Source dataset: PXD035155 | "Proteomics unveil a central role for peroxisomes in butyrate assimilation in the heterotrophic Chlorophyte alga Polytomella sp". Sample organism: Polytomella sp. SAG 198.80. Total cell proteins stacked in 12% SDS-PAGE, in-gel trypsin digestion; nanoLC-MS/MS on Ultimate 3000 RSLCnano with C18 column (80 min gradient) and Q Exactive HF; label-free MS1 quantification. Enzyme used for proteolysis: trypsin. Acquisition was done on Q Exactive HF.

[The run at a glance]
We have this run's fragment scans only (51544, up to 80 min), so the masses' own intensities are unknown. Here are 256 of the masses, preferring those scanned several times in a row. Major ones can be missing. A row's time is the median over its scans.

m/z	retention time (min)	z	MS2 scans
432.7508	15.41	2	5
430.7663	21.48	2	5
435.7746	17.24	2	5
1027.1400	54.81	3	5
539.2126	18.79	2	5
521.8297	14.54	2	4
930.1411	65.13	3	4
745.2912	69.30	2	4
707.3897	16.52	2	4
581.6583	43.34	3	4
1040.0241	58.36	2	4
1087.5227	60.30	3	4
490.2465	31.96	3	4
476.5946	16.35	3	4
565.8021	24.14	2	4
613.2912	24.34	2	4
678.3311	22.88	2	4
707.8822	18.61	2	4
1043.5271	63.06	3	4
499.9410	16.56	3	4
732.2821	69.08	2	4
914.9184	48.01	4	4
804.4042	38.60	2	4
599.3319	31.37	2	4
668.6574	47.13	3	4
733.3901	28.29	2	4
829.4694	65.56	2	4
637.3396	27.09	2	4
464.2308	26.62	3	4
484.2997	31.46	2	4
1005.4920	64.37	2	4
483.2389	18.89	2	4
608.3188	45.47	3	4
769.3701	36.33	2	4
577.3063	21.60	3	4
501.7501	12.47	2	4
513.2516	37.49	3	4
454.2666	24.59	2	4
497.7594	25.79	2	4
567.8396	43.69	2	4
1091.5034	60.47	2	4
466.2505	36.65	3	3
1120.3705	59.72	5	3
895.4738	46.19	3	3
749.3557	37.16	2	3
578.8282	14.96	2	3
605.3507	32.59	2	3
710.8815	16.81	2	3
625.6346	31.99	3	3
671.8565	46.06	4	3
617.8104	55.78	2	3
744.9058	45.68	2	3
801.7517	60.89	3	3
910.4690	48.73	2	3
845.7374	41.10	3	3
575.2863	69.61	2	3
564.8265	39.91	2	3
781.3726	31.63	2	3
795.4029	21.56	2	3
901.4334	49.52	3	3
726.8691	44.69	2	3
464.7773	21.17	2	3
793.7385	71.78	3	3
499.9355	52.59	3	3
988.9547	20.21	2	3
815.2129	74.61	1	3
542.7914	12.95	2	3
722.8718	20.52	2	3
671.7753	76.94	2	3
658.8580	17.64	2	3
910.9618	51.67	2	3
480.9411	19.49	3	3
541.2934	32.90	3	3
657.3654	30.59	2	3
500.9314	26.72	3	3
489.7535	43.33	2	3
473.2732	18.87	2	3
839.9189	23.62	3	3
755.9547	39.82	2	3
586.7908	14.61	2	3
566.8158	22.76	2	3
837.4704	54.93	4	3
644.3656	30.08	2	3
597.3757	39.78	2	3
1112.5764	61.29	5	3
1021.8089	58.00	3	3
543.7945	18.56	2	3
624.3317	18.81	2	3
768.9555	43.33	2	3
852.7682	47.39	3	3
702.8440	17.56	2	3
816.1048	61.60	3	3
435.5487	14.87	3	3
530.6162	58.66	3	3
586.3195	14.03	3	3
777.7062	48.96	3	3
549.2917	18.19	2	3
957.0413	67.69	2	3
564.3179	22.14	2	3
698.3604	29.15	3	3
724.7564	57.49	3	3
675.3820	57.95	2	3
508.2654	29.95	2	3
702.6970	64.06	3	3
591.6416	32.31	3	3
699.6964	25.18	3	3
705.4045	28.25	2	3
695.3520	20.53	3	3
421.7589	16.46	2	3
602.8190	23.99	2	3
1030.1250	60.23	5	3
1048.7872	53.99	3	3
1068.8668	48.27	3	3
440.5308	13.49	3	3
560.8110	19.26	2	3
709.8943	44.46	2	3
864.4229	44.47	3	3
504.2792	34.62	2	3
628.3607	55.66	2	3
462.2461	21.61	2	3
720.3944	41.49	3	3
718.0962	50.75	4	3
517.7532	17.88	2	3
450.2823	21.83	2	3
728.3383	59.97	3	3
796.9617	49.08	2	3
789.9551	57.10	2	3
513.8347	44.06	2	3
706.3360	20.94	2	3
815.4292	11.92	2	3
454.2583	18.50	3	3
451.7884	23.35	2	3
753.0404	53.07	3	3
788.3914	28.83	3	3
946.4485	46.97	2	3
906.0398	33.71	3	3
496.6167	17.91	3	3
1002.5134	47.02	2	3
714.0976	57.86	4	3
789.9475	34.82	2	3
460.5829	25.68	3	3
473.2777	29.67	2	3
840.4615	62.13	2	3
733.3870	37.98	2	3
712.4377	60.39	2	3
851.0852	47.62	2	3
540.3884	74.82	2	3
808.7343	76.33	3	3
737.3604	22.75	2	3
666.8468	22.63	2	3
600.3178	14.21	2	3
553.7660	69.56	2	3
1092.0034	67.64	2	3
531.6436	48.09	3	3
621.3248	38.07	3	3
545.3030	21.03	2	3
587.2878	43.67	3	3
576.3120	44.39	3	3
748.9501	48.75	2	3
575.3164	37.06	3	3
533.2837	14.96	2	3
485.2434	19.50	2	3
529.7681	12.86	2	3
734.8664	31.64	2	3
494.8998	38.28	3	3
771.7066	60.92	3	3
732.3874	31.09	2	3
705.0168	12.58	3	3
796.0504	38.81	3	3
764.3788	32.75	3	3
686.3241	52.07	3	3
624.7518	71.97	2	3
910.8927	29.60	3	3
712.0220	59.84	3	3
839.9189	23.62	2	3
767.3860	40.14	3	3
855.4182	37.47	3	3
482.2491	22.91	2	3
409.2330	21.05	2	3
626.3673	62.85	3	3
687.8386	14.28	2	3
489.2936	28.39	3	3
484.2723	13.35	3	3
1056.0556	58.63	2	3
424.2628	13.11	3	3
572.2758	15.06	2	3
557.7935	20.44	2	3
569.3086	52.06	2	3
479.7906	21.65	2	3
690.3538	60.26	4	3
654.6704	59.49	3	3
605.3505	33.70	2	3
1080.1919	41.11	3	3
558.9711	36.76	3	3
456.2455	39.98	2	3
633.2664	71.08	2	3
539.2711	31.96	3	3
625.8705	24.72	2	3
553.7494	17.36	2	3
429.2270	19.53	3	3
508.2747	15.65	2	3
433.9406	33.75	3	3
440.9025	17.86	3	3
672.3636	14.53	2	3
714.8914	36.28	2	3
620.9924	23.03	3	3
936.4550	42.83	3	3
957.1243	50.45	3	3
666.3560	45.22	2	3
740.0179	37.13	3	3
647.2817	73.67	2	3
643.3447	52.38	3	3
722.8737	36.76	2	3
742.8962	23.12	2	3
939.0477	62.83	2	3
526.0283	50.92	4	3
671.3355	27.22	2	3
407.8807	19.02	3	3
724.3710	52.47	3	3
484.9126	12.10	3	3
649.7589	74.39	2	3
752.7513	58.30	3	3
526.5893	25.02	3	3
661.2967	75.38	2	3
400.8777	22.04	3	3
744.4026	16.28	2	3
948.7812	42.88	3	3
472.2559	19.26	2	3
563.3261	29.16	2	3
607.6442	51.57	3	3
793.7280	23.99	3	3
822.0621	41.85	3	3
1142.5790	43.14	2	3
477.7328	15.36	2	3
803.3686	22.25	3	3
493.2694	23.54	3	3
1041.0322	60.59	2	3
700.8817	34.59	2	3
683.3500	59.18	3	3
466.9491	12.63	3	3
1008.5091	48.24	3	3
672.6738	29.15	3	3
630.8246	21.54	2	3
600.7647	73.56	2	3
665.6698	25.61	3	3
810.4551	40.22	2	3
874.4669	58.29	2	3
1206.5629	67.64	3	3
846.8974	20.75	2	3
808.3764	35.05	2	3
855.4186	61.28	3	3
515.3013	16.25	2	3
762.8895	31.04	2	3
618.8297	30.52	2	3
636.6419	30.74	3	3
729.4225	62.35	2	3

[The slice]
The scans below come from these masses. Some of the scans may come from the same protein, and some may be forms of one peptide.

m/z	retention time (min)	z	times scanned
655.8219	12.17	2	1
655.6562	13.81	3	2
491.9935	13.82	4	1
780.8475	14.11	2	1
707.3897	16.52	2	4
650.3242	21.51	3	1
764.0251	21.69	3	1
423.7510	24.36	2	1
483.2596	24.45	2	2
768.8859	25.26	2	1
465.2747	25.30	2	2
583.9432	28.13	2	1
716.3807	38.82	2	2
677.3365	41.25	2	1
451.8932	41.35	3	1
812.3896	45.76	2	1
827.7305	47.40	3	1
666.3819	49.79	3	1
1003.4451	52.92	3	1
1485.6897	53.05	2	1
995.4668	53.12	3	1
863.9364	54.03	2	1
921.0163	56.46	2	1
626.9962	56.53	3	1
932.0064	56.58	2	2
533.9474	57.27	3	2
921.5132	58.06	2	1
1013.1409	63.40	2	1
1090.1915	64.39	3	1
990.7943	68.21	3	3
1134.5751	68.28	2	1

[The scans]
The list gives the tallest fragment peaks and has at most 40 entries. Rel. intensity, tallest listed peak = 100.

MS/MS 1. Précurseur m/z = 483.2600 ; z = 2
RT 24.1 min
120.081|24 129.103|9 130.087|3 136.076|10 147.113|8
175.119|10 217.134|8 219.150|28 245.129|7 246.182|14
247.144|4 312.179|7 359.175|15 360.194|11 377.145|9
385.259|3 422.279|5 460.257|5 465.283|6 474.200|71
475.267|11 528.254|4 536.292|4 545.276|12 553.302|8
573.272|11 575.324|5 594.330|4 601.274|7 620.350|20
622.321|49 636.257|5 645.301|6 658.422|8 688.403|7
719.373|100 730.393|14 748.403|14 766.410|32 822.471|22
Assignment: FVPFNDVK - 0.60; alternatively another sequence or form - 0.40
Protein: Tryptophan synthase beta chain-like PALP domain-containing protein (PPAR00522_LOCUS4657, A0A7S0UPV5, Polytomella parva), if the peptide is right
Assignments:
719.373 → y(6)
474.200 → internal-PFND
622.321 → y(5)
219.150 → a(2)
120.081 → immonium F
246.182 → y(2)
573.272 → internal-PFNDV
360.194 → y(6)++
377.145 → internal-FND
129.103 → y(1)-H2O
217.134 → internal-PF-CO
147.113 → y(1)
245.129 → internal-PF
247.144 → b(2)
130.087 → y(1)-NH3

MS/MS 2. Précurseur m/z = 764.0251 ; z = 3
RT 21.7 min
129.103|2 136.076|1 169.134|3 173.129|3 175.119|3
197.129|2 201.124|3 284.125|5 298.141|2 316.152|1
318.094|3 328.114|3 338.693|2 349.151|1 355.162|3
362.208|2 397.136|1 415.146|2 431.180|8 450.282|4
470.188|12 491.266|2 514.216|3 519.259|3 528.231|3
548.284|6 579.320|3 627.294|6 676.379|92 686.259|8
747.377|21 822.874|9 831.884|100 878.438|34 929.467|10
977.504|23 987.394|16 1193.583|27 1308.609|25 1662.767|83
Assignment: LSDDPVPADADSEVSDPEFRK at M+1 - 0.99
Protein: Deoxyhypusine synthase (PPAR00522_LOCUS16454, A0A7S0VGR4, Polytomella parva)
Assignments:
831.884 → y(15)++
676.379 → y(5)
1662.767 → y(15)
878.438 → y(7)
1193.583 → y(10)
1308.609 → y(11)
977.504 → y(8)
470.188 → internal-PADAD
822.874 → y(15)-H2O++
431.180 → b(4)
627.294 → b(6)
284.125 → internal-PAD
450.282 → y(3)
528.231 → b(5)
579.320 → y(4)
328.114 → internal-DDP
355.162 → internal-PADA
169.134 → internal-PV-CO
201.124 → b(2)
173.129 → a(2)
318.094 → internal-SDD
129.103 → y(1)-H2O
197.129 → internal-PV
298.141 → b(3)-H2O
415.146 → internal-SDDP
338.693 → y(5)++
316.152 → b(3)

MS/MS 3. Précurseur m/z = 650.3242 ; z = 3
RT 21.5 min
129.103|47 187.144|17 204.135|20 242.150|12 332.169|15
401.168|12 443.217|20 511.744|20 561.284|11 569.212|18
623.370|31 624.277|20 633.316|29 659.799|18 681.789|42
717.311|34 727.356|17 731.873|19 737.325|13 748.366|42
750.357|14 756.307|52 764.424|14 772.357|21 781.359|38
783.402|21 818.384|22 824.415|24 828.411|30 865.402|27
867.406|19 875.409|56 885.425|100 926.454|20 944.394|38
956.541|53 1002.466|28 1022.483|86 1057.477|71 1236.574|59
Assignment: AKDGDLLDVHHDMNALGK - 0.99
Protein: Tryptophan synthase beta chain-like PALP domain-containing protein (PPAR00522_LOCUS4657, A0A7S0UPV5, Polytomella parva)
Assignments:
885.425 → y(8)
1022.483 → y(9)
1236.574 → y(11)
875.409 → y(16)++
129.103 → y(1)-H2O
748.366 → y(7)
781.359 → b(14)++
828.411 → b(8)
772.357 → b(14)-H2O++
204.135 → y(2)
443.217 → y(8)++
511.744 → y(9)++
731.873 → y(13)++
867.406 → y(8)-H2O
242.150 → internal-ALG
401.168 → internal-DGDL
561.284 → y(10)++

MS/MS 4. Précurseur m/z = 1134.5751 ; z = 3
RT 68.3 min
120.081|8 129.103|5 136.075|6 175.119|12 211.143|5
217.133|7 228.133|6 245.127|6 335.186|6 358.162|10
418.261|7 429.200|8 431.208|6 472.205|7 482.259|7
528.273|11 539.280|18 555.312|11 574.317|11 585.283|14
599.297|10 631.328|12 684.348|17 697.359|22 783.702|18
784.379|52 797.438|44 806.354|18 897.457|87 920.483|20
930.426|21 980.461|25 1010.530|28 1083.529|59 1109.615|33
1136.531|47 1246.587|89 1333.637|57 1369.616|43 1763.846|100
Assignment: VIVEENLVNVAEIDVPFWSYWLSSAGFTSK at M+2 - 0.90
Protein: Uncharacterized protein (PPAR00522_LOCUS3193, A0A7S0UQX3, Polytomella parva)
Assignments:
1763.846 → y(15)
1246.587 → y(11)
897.457 → y(9)
1083.529 → y(10)
1333.637 → y(12)
784.379 → y(8)
797.438 → b(7)
1109.615 → b(10)
980.461 → y(17)-H2O++
697.359 → y(7)
539.280 → y(5)
684.348 → b(6)
358.162 → internal-VEE
120.081 → immonium F
472.205 → internal-VEEN
482.259 → y(4)
217.133 → internal-PF-CO
245.127 → internal-PF
335.186 → y(3)
431.208 → internal-PFW
228.133 → internal-NL
136.075 → immonium Y
129.103 → y(1)-H2O

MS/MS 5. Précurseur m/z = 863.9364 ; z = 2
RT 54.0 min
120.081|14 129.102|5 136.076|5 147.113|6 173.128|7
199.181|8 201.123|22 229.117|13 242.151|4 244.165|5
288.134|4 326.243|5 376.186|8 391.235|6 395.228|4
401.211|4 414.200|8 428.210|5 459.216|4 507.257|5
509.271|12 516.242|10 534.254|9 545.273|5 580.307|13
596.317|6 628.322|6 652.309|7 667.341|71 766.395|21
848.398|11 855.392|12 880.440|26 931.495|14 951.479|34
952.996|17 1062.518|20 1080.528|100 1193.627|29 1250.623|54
Assignment: DLFTGIEANVSANFTK - 0.99
Protein: Uncharacterized protein (PPAR00522_LOCUS3193, A0A7S0UQX3, Polytomella parva)
Assignments:
1080.528 → y(10)
667.341 → y(6)
1250.623 → y(12)
951.479 → y(9)
1193.627 → y(11)
880.440 → y(8)
201.123 → a(2)
1062.518 → y(10)-H2O
120.081 → immonium F
229.117 → b(2)
580.307 → y(5)
509.271 → y(4)
516.242 → b(5)-H2O
534.254 → b(5)
376.186 → b(3)
414.200 → internal-EANV
147.113 → y(1)
428.210 → internal-IEAN
129.102 → y(1)-H2O
395.228 → y(3)
459.216 → b(4)-H2O

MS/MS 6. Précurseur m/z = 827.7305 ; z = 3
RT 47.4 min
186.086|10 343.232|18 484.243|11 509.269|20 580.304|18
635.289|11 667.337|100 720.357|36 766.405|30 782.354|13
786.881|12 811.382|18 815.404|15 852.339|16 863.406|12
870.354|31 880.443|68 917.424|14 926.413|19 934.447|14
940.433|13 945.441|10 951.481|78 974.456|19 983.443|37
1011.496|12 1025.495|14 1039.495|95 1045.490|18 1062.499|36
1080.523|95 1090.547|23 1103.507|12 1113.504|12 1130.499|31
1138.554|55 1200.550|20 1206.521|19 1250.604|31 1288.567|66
Relative to scan 5, the neutral mass is about 754.31 Da heavier. Recurring here: scan 5's y(4), y(5), y(6), y(8), y(9) and y(10). Moved by the same mass: scan 5's b(2) to 983.443 (b(8) here), b(3) to 1130.499 (b(9) here), b(5) to 1288.567 (b(11) here).
Assignment: ANYYDKDLFTGIEANVSANFTK - 0.99
Protein: Uncharacterized protein (PPAR00522_LOCUS3193, A0A7S0UQX3, Polytomella parva)
Assignments:
667.337 → y(6)
1080.523 → y(10)
951.481 → y(9)
880.443 → y(8)
1288.567 → b(11)
983.443 → b(8)
1062.499 → y(10)-H2O
1130.499 → b(9)
870.354 → b(7)
766.405 → y(7)
509.269 → y(4)
580.304 → y(5)
852.339 → b(7)-H2O
934.447 → y(9)-NH3
863.406 → y(8)-NH3
186.086 → b(2)

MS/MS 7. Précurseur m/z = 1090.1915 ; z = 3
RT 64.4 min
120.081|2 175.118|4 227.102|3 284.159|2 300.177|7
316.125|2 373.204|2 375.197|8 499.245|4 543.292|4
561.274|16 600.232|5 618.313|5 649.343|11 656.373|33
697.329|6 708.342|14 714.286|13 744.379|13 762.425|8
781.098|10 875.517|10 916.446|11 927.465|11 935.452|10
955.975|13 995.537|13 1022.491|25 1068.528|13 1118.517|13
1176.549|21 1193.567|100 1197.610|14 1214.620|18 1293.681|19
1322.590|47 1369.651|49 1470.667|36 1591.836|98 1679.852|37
Assignment: KEWVLPEISDGDIVSMFEGNSNLFWAER - 0.90
Protein: Tryptophan synthase beta chain-like PALP domain-containing protein (PPAR00522_LOCUS4657, A0A7S0UPV5, Polytomella parva)
Assignments:
1193.567 → y(10)
1369.651 → b(12)
1322.590 → y(11)
656.373 → b(5)
1022.491 → y(8)
1176.549 → y(10)-NH3
561.274 → y(4)
708.342 → y(5)
1197.610 → b(10)
1118.517 → y(9)-H2O
995.537 → b(8)
935.452 → y(7)
375.197 → y(3)
543.292 → b(4)
175.118 → y(1)
227.102 → internal-PE
316.125 → internal-EW
120.081 → immonium F

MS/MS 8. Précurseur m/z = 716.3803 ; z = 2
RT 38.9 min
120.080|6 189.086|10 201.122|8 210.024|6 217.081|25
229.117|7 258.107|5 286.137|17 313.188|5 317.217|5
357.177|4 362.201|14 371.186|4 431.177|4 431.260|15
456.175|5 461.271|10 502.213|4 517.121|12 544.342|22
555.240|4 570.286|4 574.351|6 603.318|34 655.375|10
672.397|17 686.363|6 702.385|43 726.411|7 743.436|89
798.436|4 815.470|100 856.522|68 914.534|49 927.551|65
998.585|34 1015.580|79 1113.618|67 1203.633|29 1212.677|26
Assignment: DLGMTVLVSQVNR - 0.99
Protein: Tryptophan synthase beta chain-like PALP domain-containing protein (PPAR00522_LOCUS4657, A0A7S0UPV5, Polytomella parva)
Assignments:
815.470 → y(7)
1015.580 → y(9)
914.534 → y(8)
702.385 → y(6)
603.318 → y(5)
1203.633 → y(11)
286.137 → b(3)
201.122 → a(2)
229.117 → b(2)
798.436 → y(7)-NH3
Further peaks fit a co-eluting peptide: SEVDAAIAQLNGLK, charge 2, m/z 714.89; its peaks: b(2) 217.081, y(3) 317.217, b(4) 431.177, y(4) 431.260, b(5) 502.213, y(5) 544.342, y(6) 672.397, y(7) 743.436, y(8) 856.522, y(9) 927.551, y(11) 1113.618

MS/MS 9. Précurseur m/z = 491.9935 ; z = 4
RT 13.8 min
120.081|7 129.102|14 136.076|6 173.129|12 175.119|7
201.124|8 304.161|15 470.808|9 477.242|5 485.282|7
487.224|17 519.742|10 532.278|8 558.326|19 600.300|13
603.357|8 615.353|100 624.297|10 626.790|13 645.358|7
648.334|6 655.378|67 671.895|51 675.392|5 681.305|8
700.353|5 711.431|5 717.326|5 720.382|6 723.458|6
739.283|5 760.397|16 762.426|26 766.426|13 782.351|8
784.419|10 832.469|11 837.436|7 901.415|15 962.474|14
Assignment: AKDGDLLDVHHDM(+15.99)NALGK - 0.90
Protein: Tryptophan synthase beta chain-like PALP domain-containing protein (PPAR00522_LOCUS4657, A0A7S0UPV5, Polytomella parva)
Assignments:
901.415 → y(8)
129.102 → y(1)-H2O
600.300 → b(6)
626.790 → y(11)++
519.742 → y(9)++

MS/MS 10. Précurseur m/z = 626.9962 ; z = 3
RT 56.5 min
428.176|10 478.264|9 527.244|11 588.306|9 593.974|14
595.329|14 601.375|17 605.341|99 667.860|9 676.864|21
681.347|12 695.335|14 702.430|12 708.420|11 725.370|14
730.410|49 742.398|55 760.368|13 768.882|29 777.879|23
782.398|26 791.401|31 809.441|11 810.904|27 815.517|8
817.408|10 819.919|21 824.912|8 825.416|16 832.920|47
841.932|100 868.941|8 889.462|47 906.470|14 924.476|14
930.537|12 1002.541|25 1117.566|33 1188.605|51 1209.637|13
Assignment: VPTNDVSVVDLTVLLEK, carrying a potassium ion in place of a proton (+37.956 Da) at an undetermined site - 0.40; alternatively another sequence or form - 0.60
Protein: Glyceraldehyde-3-phosphate dehydrogenase (PPAR00522_LOCUS9514, A0A7S0V1G1, Polytomella parva), if the peptide is right
Assignments:
841.932 → y(15)++
832.920 → y(15)-H2O++
791.401 → y(14)++
782.398 → y(14)-H2O++
676.864 → y(12)++
601.375 → y(5)
695.335 → b(7)-H2O
725.370 → y(13)-H2O++
593.974 → y(16)+++
702.430 → y(6)
527.244 → b(5)
428.176 → internal-PTND
667.860 → y(12)-H2O++
815.517 → y(7)

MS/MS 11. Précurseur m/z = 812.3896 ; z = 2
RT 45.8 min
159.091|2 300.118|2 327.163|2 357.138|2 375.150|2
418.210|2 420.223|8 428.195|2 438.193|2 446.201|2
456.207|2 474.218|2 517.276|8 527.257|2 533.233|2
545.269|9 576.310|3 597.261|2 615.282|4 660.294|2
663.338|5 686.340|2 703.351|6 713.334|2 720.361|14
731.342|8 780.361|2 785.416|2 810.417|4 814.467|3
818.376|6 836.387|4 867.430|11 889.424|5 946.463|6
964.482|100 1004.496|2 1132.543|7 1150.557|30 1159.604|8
Assignment: VGSTEWPFGSGVWSK - 0.99
Protein: Tryptophan synthase beta chain-like PALP domain-containing protein (PPAR00522_LOCUS4657, A0A7S0UPV5, Polytomella parva)
Assignments:
964.482 → y(9)
1150.557 → y(10)
720.361 → y(7)
867.430 → y(8)
545.269 → internal-PFGSGV
420.223 → y(3)
1132.543 → y(10)-H2O
946.463 → y(9)-H2O
663.338 → y(6)
576.310 → y(5)
456.207 → b(5)-H2O
446.201 → internal-PFGSG
159.091 → immonium W
660.294 → b(6)
375.150 → internal-GSTE
474.218 → b(5)
327.163 → b(4)-H2O

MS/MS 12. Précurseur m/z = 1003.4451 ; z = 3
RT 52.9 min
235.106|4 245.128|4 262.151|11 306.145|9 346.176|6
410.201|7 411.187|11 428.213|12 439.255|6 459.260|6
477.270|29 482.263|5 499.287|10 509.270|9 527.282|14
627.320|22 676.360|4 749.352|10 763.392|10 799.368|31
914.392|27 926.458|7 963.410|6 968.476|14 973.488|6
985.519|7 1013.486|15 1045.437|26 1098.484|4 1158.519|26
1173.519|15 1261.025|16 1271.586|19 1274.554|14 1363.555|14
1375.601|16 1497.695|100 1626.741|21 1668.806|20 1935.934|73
Assignment: GILGFTDEQVVSSDFTTC(+57.02)SYSSIVDSR and a potassium ion in place of a proton (+37.956 Da), position not fixed by the fragments - 0.40; alternatively another sequence or form - 0.60
Protein: Glyceraldehyde-3-phosphate dehydrogenase (PPAR00522_LOCUS9514, A0A7S0V1G1, Polytomella parva), if the peptide is right
Assignments:
1375.601 → y(12)
1261.025 → y(22)++
1173.519 → y(10)
1013.486 → y(9)
1274.554 → y(11)
262.151 → y(2)
763.392 → y(7)
926.458 → y(8)
1098.484 → b(10)
676.360 → y(6)

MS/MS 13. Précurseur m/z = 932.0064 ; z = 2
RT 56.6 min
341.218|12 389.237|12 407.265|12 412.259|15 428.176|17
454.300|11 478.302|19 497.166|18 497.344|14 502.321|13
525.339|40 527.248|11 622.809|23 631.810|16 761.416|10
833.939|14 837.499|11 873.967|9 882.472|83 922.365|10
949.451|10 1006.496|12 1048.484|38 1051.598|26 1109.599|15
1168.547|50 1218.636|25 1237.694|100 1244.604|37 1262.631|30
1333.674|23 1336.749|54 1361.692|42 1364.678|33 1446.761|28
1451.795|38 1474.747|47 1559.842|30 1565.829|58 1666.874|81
Assignment: VPTNDVSVVDLTVLLEK, carrying a sodium ion in place of a proton (+21.982 Da) at an undetermined site - 0.90
Protein: Glyceraldehyde-3-phosphate dehydrogenase (PPAR00522_LOCUS9514, A0A7S0V1G1, Polytomella parva)
Assignments:
1237.694 → y(11)
882.472 → y(16)++
1666.874 → y(15)
1565.829 → y(14)
1336.749 → y(12)
1474.747 → b(14)
1361.692 → b(13)
1451.795 → y(13)
1048.484 → b(10)
1244.604 → b(12)-H2O
1262.631 → b(12)
1051.598 → y(9)
428.176 → internal-PTND
833.939 → y(15)++
502.321 → y(4)
389.237 → y(3)
527.248 → b(5)
873.967 → y(16)-NH3++

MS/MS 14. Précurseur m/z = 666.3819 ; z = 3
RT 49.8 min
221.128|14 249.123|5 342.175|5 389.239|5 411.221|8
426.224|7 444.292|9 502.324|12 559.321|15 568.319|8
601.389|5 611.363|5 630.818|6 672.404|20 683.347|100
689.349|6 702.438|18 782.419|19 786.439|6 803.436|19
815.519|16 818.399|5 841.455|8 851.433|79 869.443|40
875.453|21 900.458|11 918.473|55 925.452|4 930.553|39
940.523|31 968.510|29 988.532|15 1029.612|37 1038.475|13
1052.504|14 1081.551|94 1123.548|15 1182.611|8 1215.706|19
Relative to scan 13, this peptide measures about 134.13 Da heavier. Shared peaks include scan 13's y(3) and y(4). Moved by the same mass: that scan's b(10) to 1182.611 (b(11) here).
Assignment: RVPTNDVSVVDLTVLLEK - 0.99
Protein: Glyceraldehyde-3-phosphate dehydrogenase (PPAR00522_LOCUS9514, A0A7S0V1G1, Polytomella parva)
Assignments:
683.347 → b(6)
851.433 → b(8)-H2O
869.443 → b(8)
930.553 → y(8)
1029.612 → y(9)
940.523 → a(9)
968.510 → b(9)
1215.706 → y(11)
782.419 → b(7)
702.438 → y(6)
815.519 → y(7)
502.324 → y(4)
841.455 → a(8)
568.319 → b(5)
1182.611 → b(11)
426.224 → b(8)-H2O++
389.239 → y(3)
601.389 → y(5)
342.175 → b(6)++

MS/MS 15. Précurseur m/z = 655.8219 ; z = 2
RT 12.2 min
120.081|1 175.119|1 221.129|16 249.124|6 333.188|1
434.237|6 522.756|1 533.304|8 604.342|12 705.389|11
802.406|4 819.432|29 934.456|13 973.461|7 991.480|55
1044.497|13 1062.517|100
Assignment: TFAGDNTAVTASR - 0.99
Protein: Complex 1 LYR protein domain-containing protein (PPAR00522_LOCUS2153, A0A7S0ULM7, Polytomella parva)
Assignments:
1062.517 → y(11)
991.480 → y(10)
819.432 → y(8)
221.129 → a(2)
934.456 → y(9)
1044.497 → y(11)-H2O
604.342 → y(6)
705.389 → y(7)
533.304 → y(5)
973.461 → y(10)-H2O
434.237 → y(4)
249.124 → b(2)
802.406 → y(8)-NH3
175.119 → y(1)
333.188 → y(3)
120.081 → immonium F
522.756 → y(11)-H2O++

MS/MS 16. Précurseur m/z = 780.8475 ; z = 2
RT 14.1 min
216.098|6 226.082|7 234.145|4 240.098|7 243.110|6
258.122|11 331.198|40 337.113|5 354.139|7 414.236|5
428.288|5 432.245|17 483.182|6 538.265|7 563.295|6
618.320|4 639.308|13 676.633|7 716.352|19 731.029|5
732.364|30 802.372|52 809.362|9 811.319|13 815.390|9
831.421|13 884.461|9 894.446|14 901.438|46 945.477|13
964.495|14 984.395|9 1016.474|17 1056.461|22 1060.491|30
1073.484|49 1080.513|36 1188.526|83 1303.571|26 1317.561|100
Assignment: EQNEDNVNWTPSK - 0.99
Protein: Deoxyhypusine synthase (PPAR00522_LOCUS16454, A0A7S0VGR4, Polytomella parva)
Assignments:
331.198 → y(3)
1060.491 → y(9)
732.364 → y(6)
1303.571 → y(11)
432.245 → y(4)
945.477 → y(8)
811.319 → b(7)-H2O
831.421 → y(7)
354.139 → b(3)-H2O
240.098 → b(2)-H2O
483.182 → b(4)-H2O
414.236 → y(4)-H2O
234.145 → y(2)
618.320 → y(5)

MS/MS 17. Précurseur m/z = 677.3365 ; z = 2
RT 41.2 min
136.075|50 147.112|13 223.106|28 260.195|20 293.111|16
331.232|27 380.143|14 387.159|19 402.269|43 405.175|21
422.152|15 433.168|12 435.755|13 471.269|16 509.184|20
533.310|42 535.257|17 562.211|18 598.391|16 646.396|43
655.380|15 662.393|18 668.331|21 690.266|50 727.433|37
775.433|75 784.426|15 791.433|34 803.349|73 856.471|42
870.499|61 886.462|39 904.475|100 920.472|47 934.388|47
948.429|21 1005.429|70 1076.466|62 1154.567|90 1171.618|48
Assignment: QASYEEIMAALK - 0.99
Protein: Glyceraldehyde-3-phosphate dehydrogenase (PPAR00522_LOCUS9514, A0A7S0V1G1, Polytomella parva)
Assignments:
904.475 → y(8)
1154.567 → y(10)
775.433 → y(7)
803.349 → b(7)-H2O
1005.429 → b(9)-H2O
1076.466 → b(10)-H2O
690.266 → b(6)-H2O
136.075 → immonium Y
934.388 → b(8)-H2O
402.269 → y(4)
646.396 → y(6)
533.310 → y(5)
886.462 → y(8)-H2O
331.232 → y(3)
668.331 → prec-H2O++
260.195 → y(2)
509.184 → internal-SYEE
562.211 → b(5)-NH3
293.111 → internal-YE
422.152 → internal-YEE
380.143 → internal-SYE
147.112 → y(1)
433.168 → b(4)-NH3

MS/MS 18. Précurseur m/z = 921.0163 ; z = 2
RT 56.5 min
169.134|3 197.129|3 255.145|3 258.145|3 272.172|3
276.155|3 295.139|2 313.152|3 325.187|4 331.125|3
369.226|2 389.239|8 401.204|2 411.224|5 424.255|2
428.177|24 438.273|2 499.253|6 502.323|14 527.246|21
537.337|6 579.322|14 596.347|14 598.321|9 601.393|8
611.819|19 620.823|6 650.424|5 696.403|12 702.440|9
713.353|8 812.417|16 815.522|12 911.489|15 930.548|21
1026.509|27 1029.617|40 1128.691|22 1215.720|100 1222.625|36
Against scan 13, the neutral mass is about 21.98 Da lighter. The peaks in common include scan 13's b(5), y(3) and y(4). Shifted by that mass: that scan's b(10) to 1026.509, y(9) to 1029.617, y(11) to 1215.720.
Assignment: VPTNDVSVVDLTVLLEK - 0.99
Protein: Glyceraldehyde-3-phosphate dehydrogenase (PPAR00522_LOCUS9514, A0A7S0V1G1, Polytomella parva)
Assignments:
1215.720 → y(11)
1029.617 → y(9)
1222.625 → b(12)-H2O
1026.509 → b(10)
428.177 → internal-PTND
1128.691 → y(10)
527.246 → b(5)
930.548 → y(8)
812.417 → b(8)
911.489 → b(9)
502.323 → y(4)
815.522 → y(7)
702.440 → y(6)
713.353 → b(7)
601.393 → y(5)
389.239 → y(3)
499.253 → a(5)
258.145 → y(2)-H2O
276.155 → y(2)
197.129 → b(2)
169.134 → a(2)
331.125 → internal-TND
313.152 → internal-PTN
295.139 → internal-PTN-H2O
401.204 → internal-DVSV

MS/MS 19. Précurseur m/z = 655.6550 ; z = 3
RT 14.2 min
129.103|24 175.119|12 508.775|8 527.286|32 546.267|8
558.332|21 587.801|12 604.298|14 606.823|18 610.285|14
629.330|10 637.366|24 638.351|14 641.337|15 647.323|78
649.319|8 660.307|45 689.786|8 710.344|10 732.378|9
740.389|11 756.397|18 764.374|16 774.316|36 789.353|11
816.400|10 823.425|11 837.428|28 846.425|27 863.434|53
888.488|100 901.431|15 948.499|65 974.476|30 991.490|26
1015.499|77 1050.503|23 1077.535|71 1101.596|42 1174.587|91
Compared with scan 3, this peptide measures about 15.99 Da heavier. Shifted by that mass, divided by the ion's charge: that scan's b(14)++ to 789.353, y(7) to 764.374, y(8) to 901.431.
Assignment: AKDGDLLDVHHDM(+15.99)NALGK - 0.60; alternatively another sequence or form - 0.40
Protein: Tryptophan synthase beta chain-like PALP domain-containing protein (PPAR00522_LOCUS4657, A0A7S0UPV5, Polytomella parva), if the peptide is right
Assignments:
974.476 → y(9)-CH4SO
129.103 → y(1)-H2O
764.374 → y(7)
901.431 → y(8)
789.353 → b(14)++

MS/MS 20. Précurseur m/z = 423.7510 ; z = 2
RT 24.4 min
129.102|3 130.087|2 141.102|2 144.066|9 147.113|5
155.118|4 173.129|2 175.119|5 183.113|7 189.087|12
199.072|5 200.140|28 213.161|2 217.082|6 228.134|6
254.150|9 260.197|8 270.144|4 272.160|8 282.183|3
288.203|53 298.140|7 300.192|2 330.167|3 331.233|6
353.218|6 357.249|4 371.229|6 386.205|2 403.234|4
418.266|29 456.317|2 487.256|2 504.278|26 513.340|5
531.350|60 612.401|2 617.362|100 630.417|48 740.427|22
Assignment: DTVLSALK - 0.99
Protein: Uncharacterized protein (PPAR00522_LOCUS3193, A0A7S0UQX3, Polytomella parva)
Assignments:
531.350 → y(5)
630.417 → y(6)
418.266 → y(4)
189.087 → a(2)
254.150 → internal-LSA-H2O
260.197 → y(2)
272.160 → internal-LSA
298.140 → b(3)-H2O
371.229 → internal-VLSA
217.082 → b(2)
331.233 → y(3)
513.340 → y(5)-H2O
147.113 → y(1)
199.072 → b(2)-H2O
129.102 → y(1)-H2O
282.183 → internal-VLS-H2O
300.192 → internal-VLS
130.087 → y(1)-NH3

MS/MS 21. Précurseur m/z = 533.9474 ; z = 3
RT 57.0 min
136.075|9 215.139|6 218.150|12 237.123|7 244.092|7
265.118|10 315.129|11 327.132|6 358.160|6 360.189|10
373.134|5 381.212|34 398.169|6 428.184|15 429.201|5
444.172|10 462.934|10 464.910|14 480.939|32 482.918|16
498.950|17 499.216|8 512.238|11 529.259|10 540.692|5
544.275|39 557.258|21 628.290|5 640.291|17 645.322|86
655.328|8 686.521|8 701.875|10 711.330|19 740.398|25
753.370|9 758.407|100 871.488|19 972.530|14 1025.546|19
Assignment: AGADELATLLTYYAK - 0.99
Protein: Uncharacterized protein (PPAR00522_LOCUS3193, A0A7S0UQX3, Polytomella parva)
Assignments:
758.407 → y(6)
645.322 → y(5)
544.275 → y(4)
381.212 → y(3)
740.398 → y(6)-H2O
557.258 → b(6)
711.330 → b(8)-H2O
871.488 → y(7)
972.530 → y(8)
218.150 → y(2)
315.129 → b(4)
529.259 → a(6)
444.172 → b(5)
265.118 → internal-TY
136.075 → immonium Y
499.216 → internal-TYYA
237.123 → internal-TY-CO
244.092 → internal-GAD
327.132 → internal-YY
398.169 → internal-YYA
358.160 → internal-DEL
215.139 → internal-TL
628.290 → b(7)
373.134 → internal-GADE

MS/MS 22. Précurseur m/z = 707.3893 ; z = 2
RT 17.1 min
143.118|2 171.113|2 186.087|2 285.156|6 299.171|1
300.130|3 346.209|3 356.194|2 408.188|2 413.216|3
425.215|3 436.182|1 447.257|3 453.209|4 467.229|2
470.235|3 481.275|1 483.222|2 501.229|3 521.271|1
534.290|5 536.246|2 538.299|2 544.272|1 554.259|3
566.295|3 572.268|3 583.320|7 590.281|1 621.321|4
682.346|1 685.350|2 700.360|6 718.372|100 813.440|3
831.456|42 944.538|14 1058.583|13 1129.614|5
Assignment: AVNANIIPSSTGAAK - 0.99
Protein: Glyceraldehyde-3-phosphate dehydrogenase (PPAR00522_LOCUS9514, A0A7S0V1G1, Polytomella parva)
Assignments:
718.372 → y(8)
831.456 → y(9)
944.538 → y(10)
1058.583 → y(11)
583.320 → b(6)
700.360 → y(8)-H2O
285.156 → b(3)
1129.614 → y(12)
534.290 → y(6)
621.321 → y(7)
453.209 → b(5)-NH3
501.229 → internal-PSSTGA
566.295 → b(6)-NH3
300.130 → internal-NAN
470.235 → b(5)
413.216 → internal-NANI
813.440 → y(9)-H2O
346.209 → y(4)
447.257 → y(5)
356.194 → b(4)
186.087 → internal-NA
143.118 → a(2)
171.113 → b(2)
299.171 → internal-ANI

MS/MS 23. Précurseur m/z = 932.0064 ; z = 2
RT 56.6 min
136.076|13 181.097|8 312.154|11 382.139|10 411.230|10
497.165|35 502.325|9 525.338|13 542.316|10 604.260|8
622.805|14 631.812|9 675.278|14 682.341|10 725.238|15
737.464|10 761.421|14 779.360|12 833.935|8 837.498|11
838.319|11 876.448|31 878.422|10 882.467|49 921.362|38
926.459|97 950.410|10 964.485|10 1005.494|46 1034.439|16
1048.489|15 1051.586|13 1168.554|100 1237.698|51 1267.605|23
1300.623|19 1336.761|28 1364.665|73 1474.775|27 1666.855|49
Same precursor as scan 13 and at about the same time. Shared peaks include scan 13's b(14), y(4), y(9), y(11), y(12), y(15), y(15)++ and y(16)++.
Assignment: VPTNDVSVVDLTVLLEK, carrying a sodium ion in place of a proton (+21.982 Da) at an undetermined site - 0.90
Protein: Glyceraldehyde-3-phosphate dehydrogenase (PPAR00522_LOCUS9514, A0A7S0V1G1, Polytomella parva)
Assignments:
1237.698 → y(11)
1666.855 → y(15)
882.467 → y(16)++
1336.761 → y(12)
1474.775 → b(14)
1048.489 → b(10)
1051.586 → y(9)
502.325 → y(4)
833.935 → y(15)++

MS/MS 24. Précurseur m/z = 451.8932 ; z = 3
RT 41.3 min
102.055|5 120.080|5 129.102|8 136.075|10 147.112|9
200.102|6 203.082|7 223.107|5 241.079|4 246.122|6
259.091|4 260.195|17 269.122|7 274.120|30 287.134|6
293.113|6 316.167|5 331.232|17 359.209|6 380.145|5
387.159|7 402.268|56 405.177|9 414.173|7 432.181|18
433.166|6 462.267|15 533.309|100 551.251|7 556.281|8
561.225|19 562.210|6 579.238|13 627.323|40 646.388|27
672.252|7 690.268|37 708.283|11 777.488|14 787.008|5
The same neutral mass as scan 17, at another charge and at about the same time. Shared peaks include scan 17's y(1), y(2), y(3), y(4), y(5) and y(6).
Assignment: QASYEEIMAALK - 0.99
Protein: Glyceraldehyde-3-phosphate dehydrogenase (PPAR00522_LOCUS9514, A0A7S0V1G1, Polytomella parva)
Assignments:
533.309 → y(5)
402.268 → y(4)
690.268 → b(6)-H2O
274.120 → internal-MAA
646.388 → y(6)
561.225 → b(5)-H2O
432.181 → b(4)-H2O
260.195 → y(2)
331.232 → y(3)
579.238 → b(5)
708.283 → b(6)
136.075 → immonium Y
147.112 → y(1)
129.102 → y(1)-H2O
203.082 → internal-MA
269.122 → b(3)-H2O
293.113 → internal-YE
562.210 → b(5)-NH3
433.166 → b(4)-NH3
287.134 → b(3)
200.102 → b(2)
316.167 → internal-IMA
380.145 → internal-SYE
102.055 → immonium E
259.091 → internal-EE
241.079 → internal-EE-H2O

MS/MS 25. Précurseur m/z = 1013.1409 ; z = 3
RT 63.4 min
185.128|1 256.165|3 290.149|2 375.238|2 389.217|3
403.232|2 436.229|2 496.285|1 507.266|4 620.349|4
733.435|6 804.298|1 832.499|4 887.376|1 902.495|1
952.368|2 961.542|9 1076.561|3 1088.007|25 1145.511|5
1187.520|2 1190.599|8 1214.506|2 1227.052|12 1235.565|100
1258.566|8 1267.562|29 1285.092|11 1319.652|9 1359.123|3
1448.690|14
Assignment: unassigned

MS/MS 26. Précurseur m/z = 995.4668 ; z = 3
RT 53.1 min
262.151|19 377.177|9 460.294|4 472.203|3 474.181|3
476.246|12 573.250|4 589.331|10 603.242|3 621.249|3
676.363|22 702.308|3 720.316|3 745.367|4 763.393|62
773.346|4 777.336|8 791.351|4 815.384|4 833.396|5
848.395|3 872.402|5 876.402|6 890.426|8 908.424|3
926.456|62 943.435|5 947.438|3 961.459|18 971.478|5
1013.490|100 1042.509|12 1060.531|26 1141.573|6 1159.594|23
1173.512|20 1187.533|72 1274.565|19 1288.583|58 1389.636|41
Assignment: GILGFTDEQVVSSDFTTC(+71.04)SYSSIVDSR - 0.90
Protein: Glyceraldehyde-3-phosphate dehydrogenase (PPAR00522_LOCUS9514, A0A7S0V1G1, Polytomella parva)
Assignments:
1013.490 → y(9)
1187.533 → y(10)
926.456 → y(8)
763.393 → y(7)
1288.583 → y(11)
1389.636 → y(12)
1060.531 → b(10)
1159.594 → b(11)
676.363 → y(6)
262.151 → y(2)
961.459 → b(9)
476.246 → y(4)
1042.509 → b(10)-H2O
589.331 → b(6)
377.177 → y(3)
833.396 → b(8)
815.384 → b(8)-H2O
474.181 → internal-TDEQ
472.203 → internal-DEQV

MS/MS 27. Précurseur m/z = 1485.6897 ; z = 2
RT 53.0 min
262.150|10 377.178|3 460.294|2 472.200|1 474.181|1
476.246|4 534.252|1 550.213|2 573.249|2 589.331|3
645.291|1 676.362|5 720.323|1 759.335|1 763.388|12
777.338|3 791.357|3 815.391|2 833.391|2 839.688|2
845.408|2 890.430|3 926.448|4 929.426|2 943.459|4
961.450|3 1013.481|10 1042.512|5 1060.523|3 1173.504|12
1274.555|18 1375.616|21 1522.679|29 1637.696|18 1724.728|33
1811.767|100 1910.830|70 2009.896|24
Compared with scan 26, this peptide measures about 14.01 Da lighter. Recurring here: that scan's b(10), y(2), y(3), y(4), y(6), y(7), y(8) and y(9). Moved by the same mass: that scan's y(10) to 1173.504, y(11) to 1274.555, y(12) to 1375.616.
Assignment: GILGFTDEQVVSSDFTTC(+57.02)SYSSIVDSR - 0.99
Protein: Glyceraldehyde-3-phosphate dehydrogenase (PPAR00522_LOCUS9514, A0A7S0V1G1, Polytomella parva)
Assignments:
1811.767 → y(16)
1910.830 → y(17)
1724.728 → y(15)
1522.679 → y(13)
2009.896 → y(18)
1375.616 → y(12)
1274.555 → y(11)
1637.696 → y(14)
1173.504 → y(10)
763.388 → y(7)
1013.481 → y(9)
262.150 → y(2)
676.362 → y(6)
1042.512 → b(10)-H2O
943.459 → b(9)-H2O
926.448 → y(8)
476.246 → y(4)
589.331 → b(6)
377.178 → y(3)
1060.523 → b(10)
961.450 → b(9)
815.391 → b(8)-H2O
833.391 → b(8)
474.181 → internal-TDEQ
472.200 → internal-DEQV

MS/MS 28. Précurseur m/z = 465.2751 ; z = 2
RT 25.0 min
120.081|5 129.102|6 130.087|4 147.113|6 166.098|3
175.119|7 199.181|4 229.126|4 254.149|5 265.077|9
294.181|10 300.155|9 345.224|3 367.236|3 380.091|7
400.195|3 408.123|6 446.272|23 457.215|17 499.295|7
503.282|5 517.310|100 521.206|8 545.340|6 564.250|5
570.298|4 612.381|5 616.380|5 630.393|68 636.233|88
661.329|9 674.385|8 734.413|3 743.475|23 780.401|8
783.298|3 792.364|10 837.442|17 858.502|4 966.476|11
Assignment: ADLLATVAR - 0.99
Protein: Uncharacterized protein (PPAR00522_LOCUS3193, A0A7S0UQX3, Polytomella parva)
Assignments:
517.310 → y(5)
630.393 → y(6)
446.272 → y(4)
743.475 → y(7)
300.155 → b(3)
499.295 → y(5)-H2O
175.119 → y(1)
612.381 → y(6)-H2O
858.502 → y(8)
345.224 → y(3)

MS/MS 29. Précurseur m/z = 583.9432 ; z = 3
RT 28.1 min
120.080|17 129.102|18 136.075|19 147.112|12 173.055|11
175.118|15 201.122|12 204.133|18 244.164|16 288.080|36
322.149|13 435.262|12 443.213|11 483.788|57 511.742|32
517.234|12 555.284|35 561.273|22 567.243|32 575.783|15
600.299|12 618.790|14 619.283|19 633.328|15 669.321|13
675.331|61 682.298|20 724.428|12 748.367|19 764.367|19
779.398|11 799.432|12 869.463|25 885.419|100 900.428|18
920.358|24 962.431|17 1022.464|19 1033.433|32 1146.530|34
Compared with scan 3, the neutral mass is about 199.14 Da lighter. Shared peaks include that scan's y(2), y(7), y(8), y(8)++, y(9)++ and y(10)++.
Assignment: DGDLLDVHHDMNALGK - 0.99
Protein: Tryptophan synthase beta chain-like PALP domain-containing protein (PPAR00522_LOCUS4657, A0A7S0UPV5, Polytomella parva)
Assignments:
885.419 → y(8)
675.331 → y(12)++
288.080 → b(3)
511.742 → y(9)++
561.273 → y(10)++
748.367 → y(7)
204.133 → y(2)
129.102 → y(1)-H2O
618.790 → y(11)++
147.112 → y(1)
173.055 → b(2)
443.213 → y(8)++

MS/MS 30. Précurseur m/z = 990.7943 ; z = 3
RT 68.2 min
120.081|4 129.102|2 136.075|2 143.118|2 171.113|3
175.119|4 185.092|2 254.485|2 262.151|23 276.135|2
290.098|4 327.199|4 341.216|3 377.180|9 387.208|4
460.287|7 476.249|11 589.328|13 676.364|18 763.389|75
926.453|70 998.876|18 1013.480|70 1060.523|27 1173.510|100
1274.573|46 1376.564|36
The same neutral mass as scan 27, in a different charge state, but 15 min later. The peaks in common include scan 27's y(3), y(4), y(6), y(7), y(8), y(9), y(10) and y(11).
Assignment: GILGFTDEQVVSSDFTTC(+57.02)SYSSIVDSR - 0.99
Protein: Glyceraldehyde-3-phosphate dehydrogenase (PPAR00522_LOCUS9514, A0A7S0V1G1, Polytomella parva)
Assignments:
1173.510 → y(10)
763.389 → y(7)
1013.480 → y(9)
926.453 → y(8)
1274.573 → y(11)
1060.523 → b(10)
262.151 → y(2)
676.364 → y(6)
589.328 → b(6)
476.249 → y(4)
377.180 → y(3)
120.081 → immonium F
175.119 → y(1)
327.199 → internal-QVV
290.098 → internal-SSD
341.216 → b(4)
171.113 → b(2)
136.075 → immonium Y
143.118 → a(2)

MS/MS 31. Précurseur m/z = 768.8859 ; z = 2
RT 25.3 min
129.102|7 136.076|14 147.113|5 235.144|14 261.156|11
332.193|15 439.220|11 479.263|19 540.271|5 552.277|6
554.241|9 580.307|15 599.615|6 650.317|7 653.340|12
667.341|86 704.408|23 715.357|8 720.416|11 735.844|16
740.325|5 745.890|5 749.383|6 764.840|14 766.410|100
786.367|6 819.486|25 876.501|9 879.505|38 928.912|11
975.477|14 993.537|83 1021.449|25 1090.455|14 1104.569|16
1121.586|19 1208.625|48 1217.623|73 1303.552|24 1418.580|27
Assignment: SSGPSQNLVSTFANK - 0.99
Protein: Uncharacterized protein (PPAR00522_LOCUS3193, A0A7S0UQX3, Polytomella parva)
Assignments:
766.410 → y(7)
667.341 → y(6)
993.537 → y(9)
1208.625 → y(11)
479.263 → y(4)
1121.586 → y(10)
1104.569 → y(10)-NH3
580.307 → y(5)
332.193 → y(3)
653.340 → y(12)++
261.156 → y(2)
650.317 → y(6)-NH3
129.102 → y(1)-H2O
749.383 → y(7)-NH3
147.113 → y(1)

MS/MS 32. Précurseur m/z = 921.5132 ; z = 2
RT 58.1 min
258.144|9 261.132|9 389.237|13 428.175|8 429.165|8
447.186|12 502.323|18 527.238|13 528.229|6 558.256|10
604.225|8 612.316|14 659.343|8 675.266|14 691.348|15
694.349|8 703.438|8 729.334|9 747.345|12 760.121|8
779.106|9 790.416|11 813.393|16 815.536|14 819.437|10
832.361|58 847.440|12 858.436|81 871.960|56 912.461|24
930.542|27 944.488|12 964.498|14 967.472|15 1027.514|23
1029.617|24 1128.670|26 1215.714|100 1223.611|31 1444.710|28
Relative to scan 18, this peptide measures about 0.99 Da heavier. Shared peaks include scan 18's y(3), y(4), y(7), y(8), y(9), y(10) and y(11). Moved by the same mass: that scan's b(5) to 528.229, b(8) to 813.393.
Assignment: VPTN(+0.98)DVSVVDLTVLLEK - 0.95
Protein: Glyceraldehyde-3-phosphate dehydrogenase (PPAR00522_LOCUS9514, A0A7S0V1G1, Polytomella parva)
Assignments:
1215.714 → y(11)
871.960 → y(16)++
1223.611 → b(12)-H2O
930.542 → y(8)
1128.670 → y(10)
912.461 → b(9)
1029.617 → y(9)
502.323 → y(4)
813.393 → b(8)
815.536 → y(7)
389.237 → y(3)
258.144 → y(2)-H2O
528.229 → b(5)

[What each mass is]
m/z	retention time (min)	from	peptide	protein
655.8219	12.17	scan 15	TFAGDNTAVTASR	Complex 1 LYR protein domain-containing protein (A0A7S0ULM7)
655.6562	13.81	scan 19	AKDGDLLDVHHDM(+15.99)NALGK (uncertain)	Tryptophan synthase beta chain-like PALP domain-containing protein (A0A7S0UPV5), if the peptide is right
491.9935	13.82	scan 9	AKDGDLLDVHHDM(+15.99)NALGK	Tryptophan synthase beta chain-like PALP domain-containing protein (A0A7S0UPV5)
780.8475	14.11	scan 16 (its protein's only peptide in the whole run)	EQNEDNVNWTPSK	Deoxyhypusine synthase (A0A7S0VGR4) (rests on one peptide)
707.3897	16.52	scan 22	AVNANIIPSSTGAAK	Glyceraldehyde-3-phosphate dehydrogenase (A0A7S0V1G1)
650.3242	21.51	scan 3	AKDGDLLDVHHDMNALGK	Tryptophan synthase beta chain-like PALP domain-containing protein (A0A7S0UPV5)
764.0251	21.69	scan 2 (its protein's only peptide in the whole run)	LSDDPVPADADSEVSDPEFRK at M+1	Deoxyhypusine synthase (A0A7S0VGR4) (rests on one peptide)
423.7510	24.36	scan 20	DTVLSALK	Uncharacterized protein (A0A7S0UQX3)
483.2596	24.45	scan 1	FVPFNDVK (uncertain)	Tryptophan synthase beta chain-like PALP domain-containing protein (A0A7S0UPV5), if the peptide is right
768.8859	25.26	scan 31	SSGPSQNLVSTFANK	Uncharacterized protein (A0A7S0UQX3)
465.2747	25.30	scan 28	ADLLATVAR	Uncharacterized protein (A0A7S0UQX3)
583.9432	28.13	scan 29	DGDLLDVHHDMNALGK	Tryptophan synthase beta chain-like PALP domain-containing protein (A0A7S0UPV5)
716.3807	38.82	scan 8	DLGMTVLVSQVNR	Tryptophan synthase beta chain-like PALP domain-containing protein (A0A7S0UPV5)
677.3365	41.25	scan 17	QASYEEIMAALK	Glyceraldehyde-3-phosphate dehydrogenase (A0A7S0V1G1)
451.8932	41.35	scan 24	QASYEEIMAALK	Glyceraldehyde-3-phosphate dehydrogenase (A0A7S0V1G1)
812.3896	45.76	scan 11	VGSTEWPFGSGVWSK	Tryptophan synthase beta chain-like PALP domain-containing protein (A0A7S0UPV5)
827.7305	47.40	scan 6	ANYYDKDLFTGIEANVSANFTK	Uncharacterized protein (A0A7S0UQX3)
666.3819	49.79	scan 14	RVPTNDVSVVDLTVLLEK	Glyceraldehyde-3-phosphate dehydrogenase (A0A7S0V1G1)
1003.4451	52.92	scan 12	GILGFTDEQVVSSDFTTC(+57.02)SYSSIVDSR with a potassium ion in place of a proton (+37.956 Da) (unlocalised) (only a guess)	Glyceraldehyde-3-phosphate dehydrogenase (A0A7S0V1G1), if the peptide is right
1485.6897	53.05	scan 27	GILGFTDEQVVSSDFTTC(+57.02)SYSSIVDSR	Glyceraldehyde-3-phosphate dehydrogenase (A0A7S0V1G1)
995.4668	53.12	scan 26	GILGFTDEQVVSSDFTTC(+71.04)SYSSIVDSR	Glyceraldehyde-3-phosphate dehydrogenase (A0A7S0V1G1)
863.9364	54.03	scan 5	DLFTGIEANVSANFTK	Uncharacterized protein (A0A7S0UQX3)
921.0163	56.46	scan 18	VPTNDVSVVDLTVLLEK	Glyceraldehyde-3-phosphate dehydrogenase (A0A7S0V1G1)
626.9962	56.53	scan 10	VPTNDVSVVDLTVLLEK plus a potassium ion in place of a proton (+37.956 Da), site not determined (only a guess)	Glyceraldehyde-3-phosphate dehydrogenase (A0A7S0V1G1), if the peptide is right
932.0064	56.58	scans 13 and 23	VPTNDVSVVDLTVLLEK + a sodium ion in place of a proton (+21.982 Da) (site open)	Glyceraldehyde-3-phosphate dehydrogenase (A0A7S0V1G1)
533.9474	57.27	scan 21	AGADELATLLTYYAK	Uncharacterized protein (A0A7S0UQX3)
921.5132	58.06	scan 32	VPTN(+0.98)DVSVVDLTVLLEK	Glyceraldehyde-3-phosphate dehydrogenase (A0A7S0V1G1)
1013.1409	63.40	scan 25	unknown	-
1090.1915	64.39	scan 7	KEWVLPEISDGDIVSMFEGNSNLFWAER	Tryptophan synthase beta chain-like PALP domain-containing protein (A0A7S0UPV5)
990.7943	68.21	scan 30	GILGFTDEQVVSSDFTTC(+57.02)SYSSIVDSR	Glyceraldehyde-3-phosphate dehydrogenase (A0A7S0V1G1)
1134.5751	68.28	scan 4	VIVEENLVNVAEIDVPFWSYWLSSAGFTSK at M+2	Uncharacterized protein (A0A7S0UQX3)

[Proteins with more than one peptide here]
- Scans 2 and 16: 2 peptides of Deoxyhypusine synthase (PPAR00522_LOCUS16454, A0A7S0VGR4, Polytomella parva). These scans cover residues 6-26 and 126-138 of its 313 residues.
- Scans 3, 7, 8, 9, 11 and 29: 5 peptides of Tryptophan synthase beta chain-like PALP domain-containing protein (PPAR00522_LOCUS4657, A0A7S0UPV5, Polytomella parva). These scans cover residues 80-97, 111-153 and 179-191 of its 274 residues. Scans 1 and 19 may belong here too.
- Scans 4, 5, 6, 20, 21, 28 and 31: 7 peptides of Uncharacterized protein (PPAR00522_LOCUS3193, A0A7S0UQX3, Polytomella parva). These scans cover residues 74-118, 150-171, 214-228, 234-242 and 259-266 of its 325 residues.
- Scans 13, 14, 17, 18, 22, 23, 24, 26, 27, 30 and 32: 5 peptides of Glyceraldehyde-3-phosphate dehydrogenase (PPAR00522_LOCUS9514, A0A7S0V1G1, Polytomella parva). These scans cover residues 229-243, 262-291 and 300-326 of its 366 residues. Scans 10 and 12 may belong here too.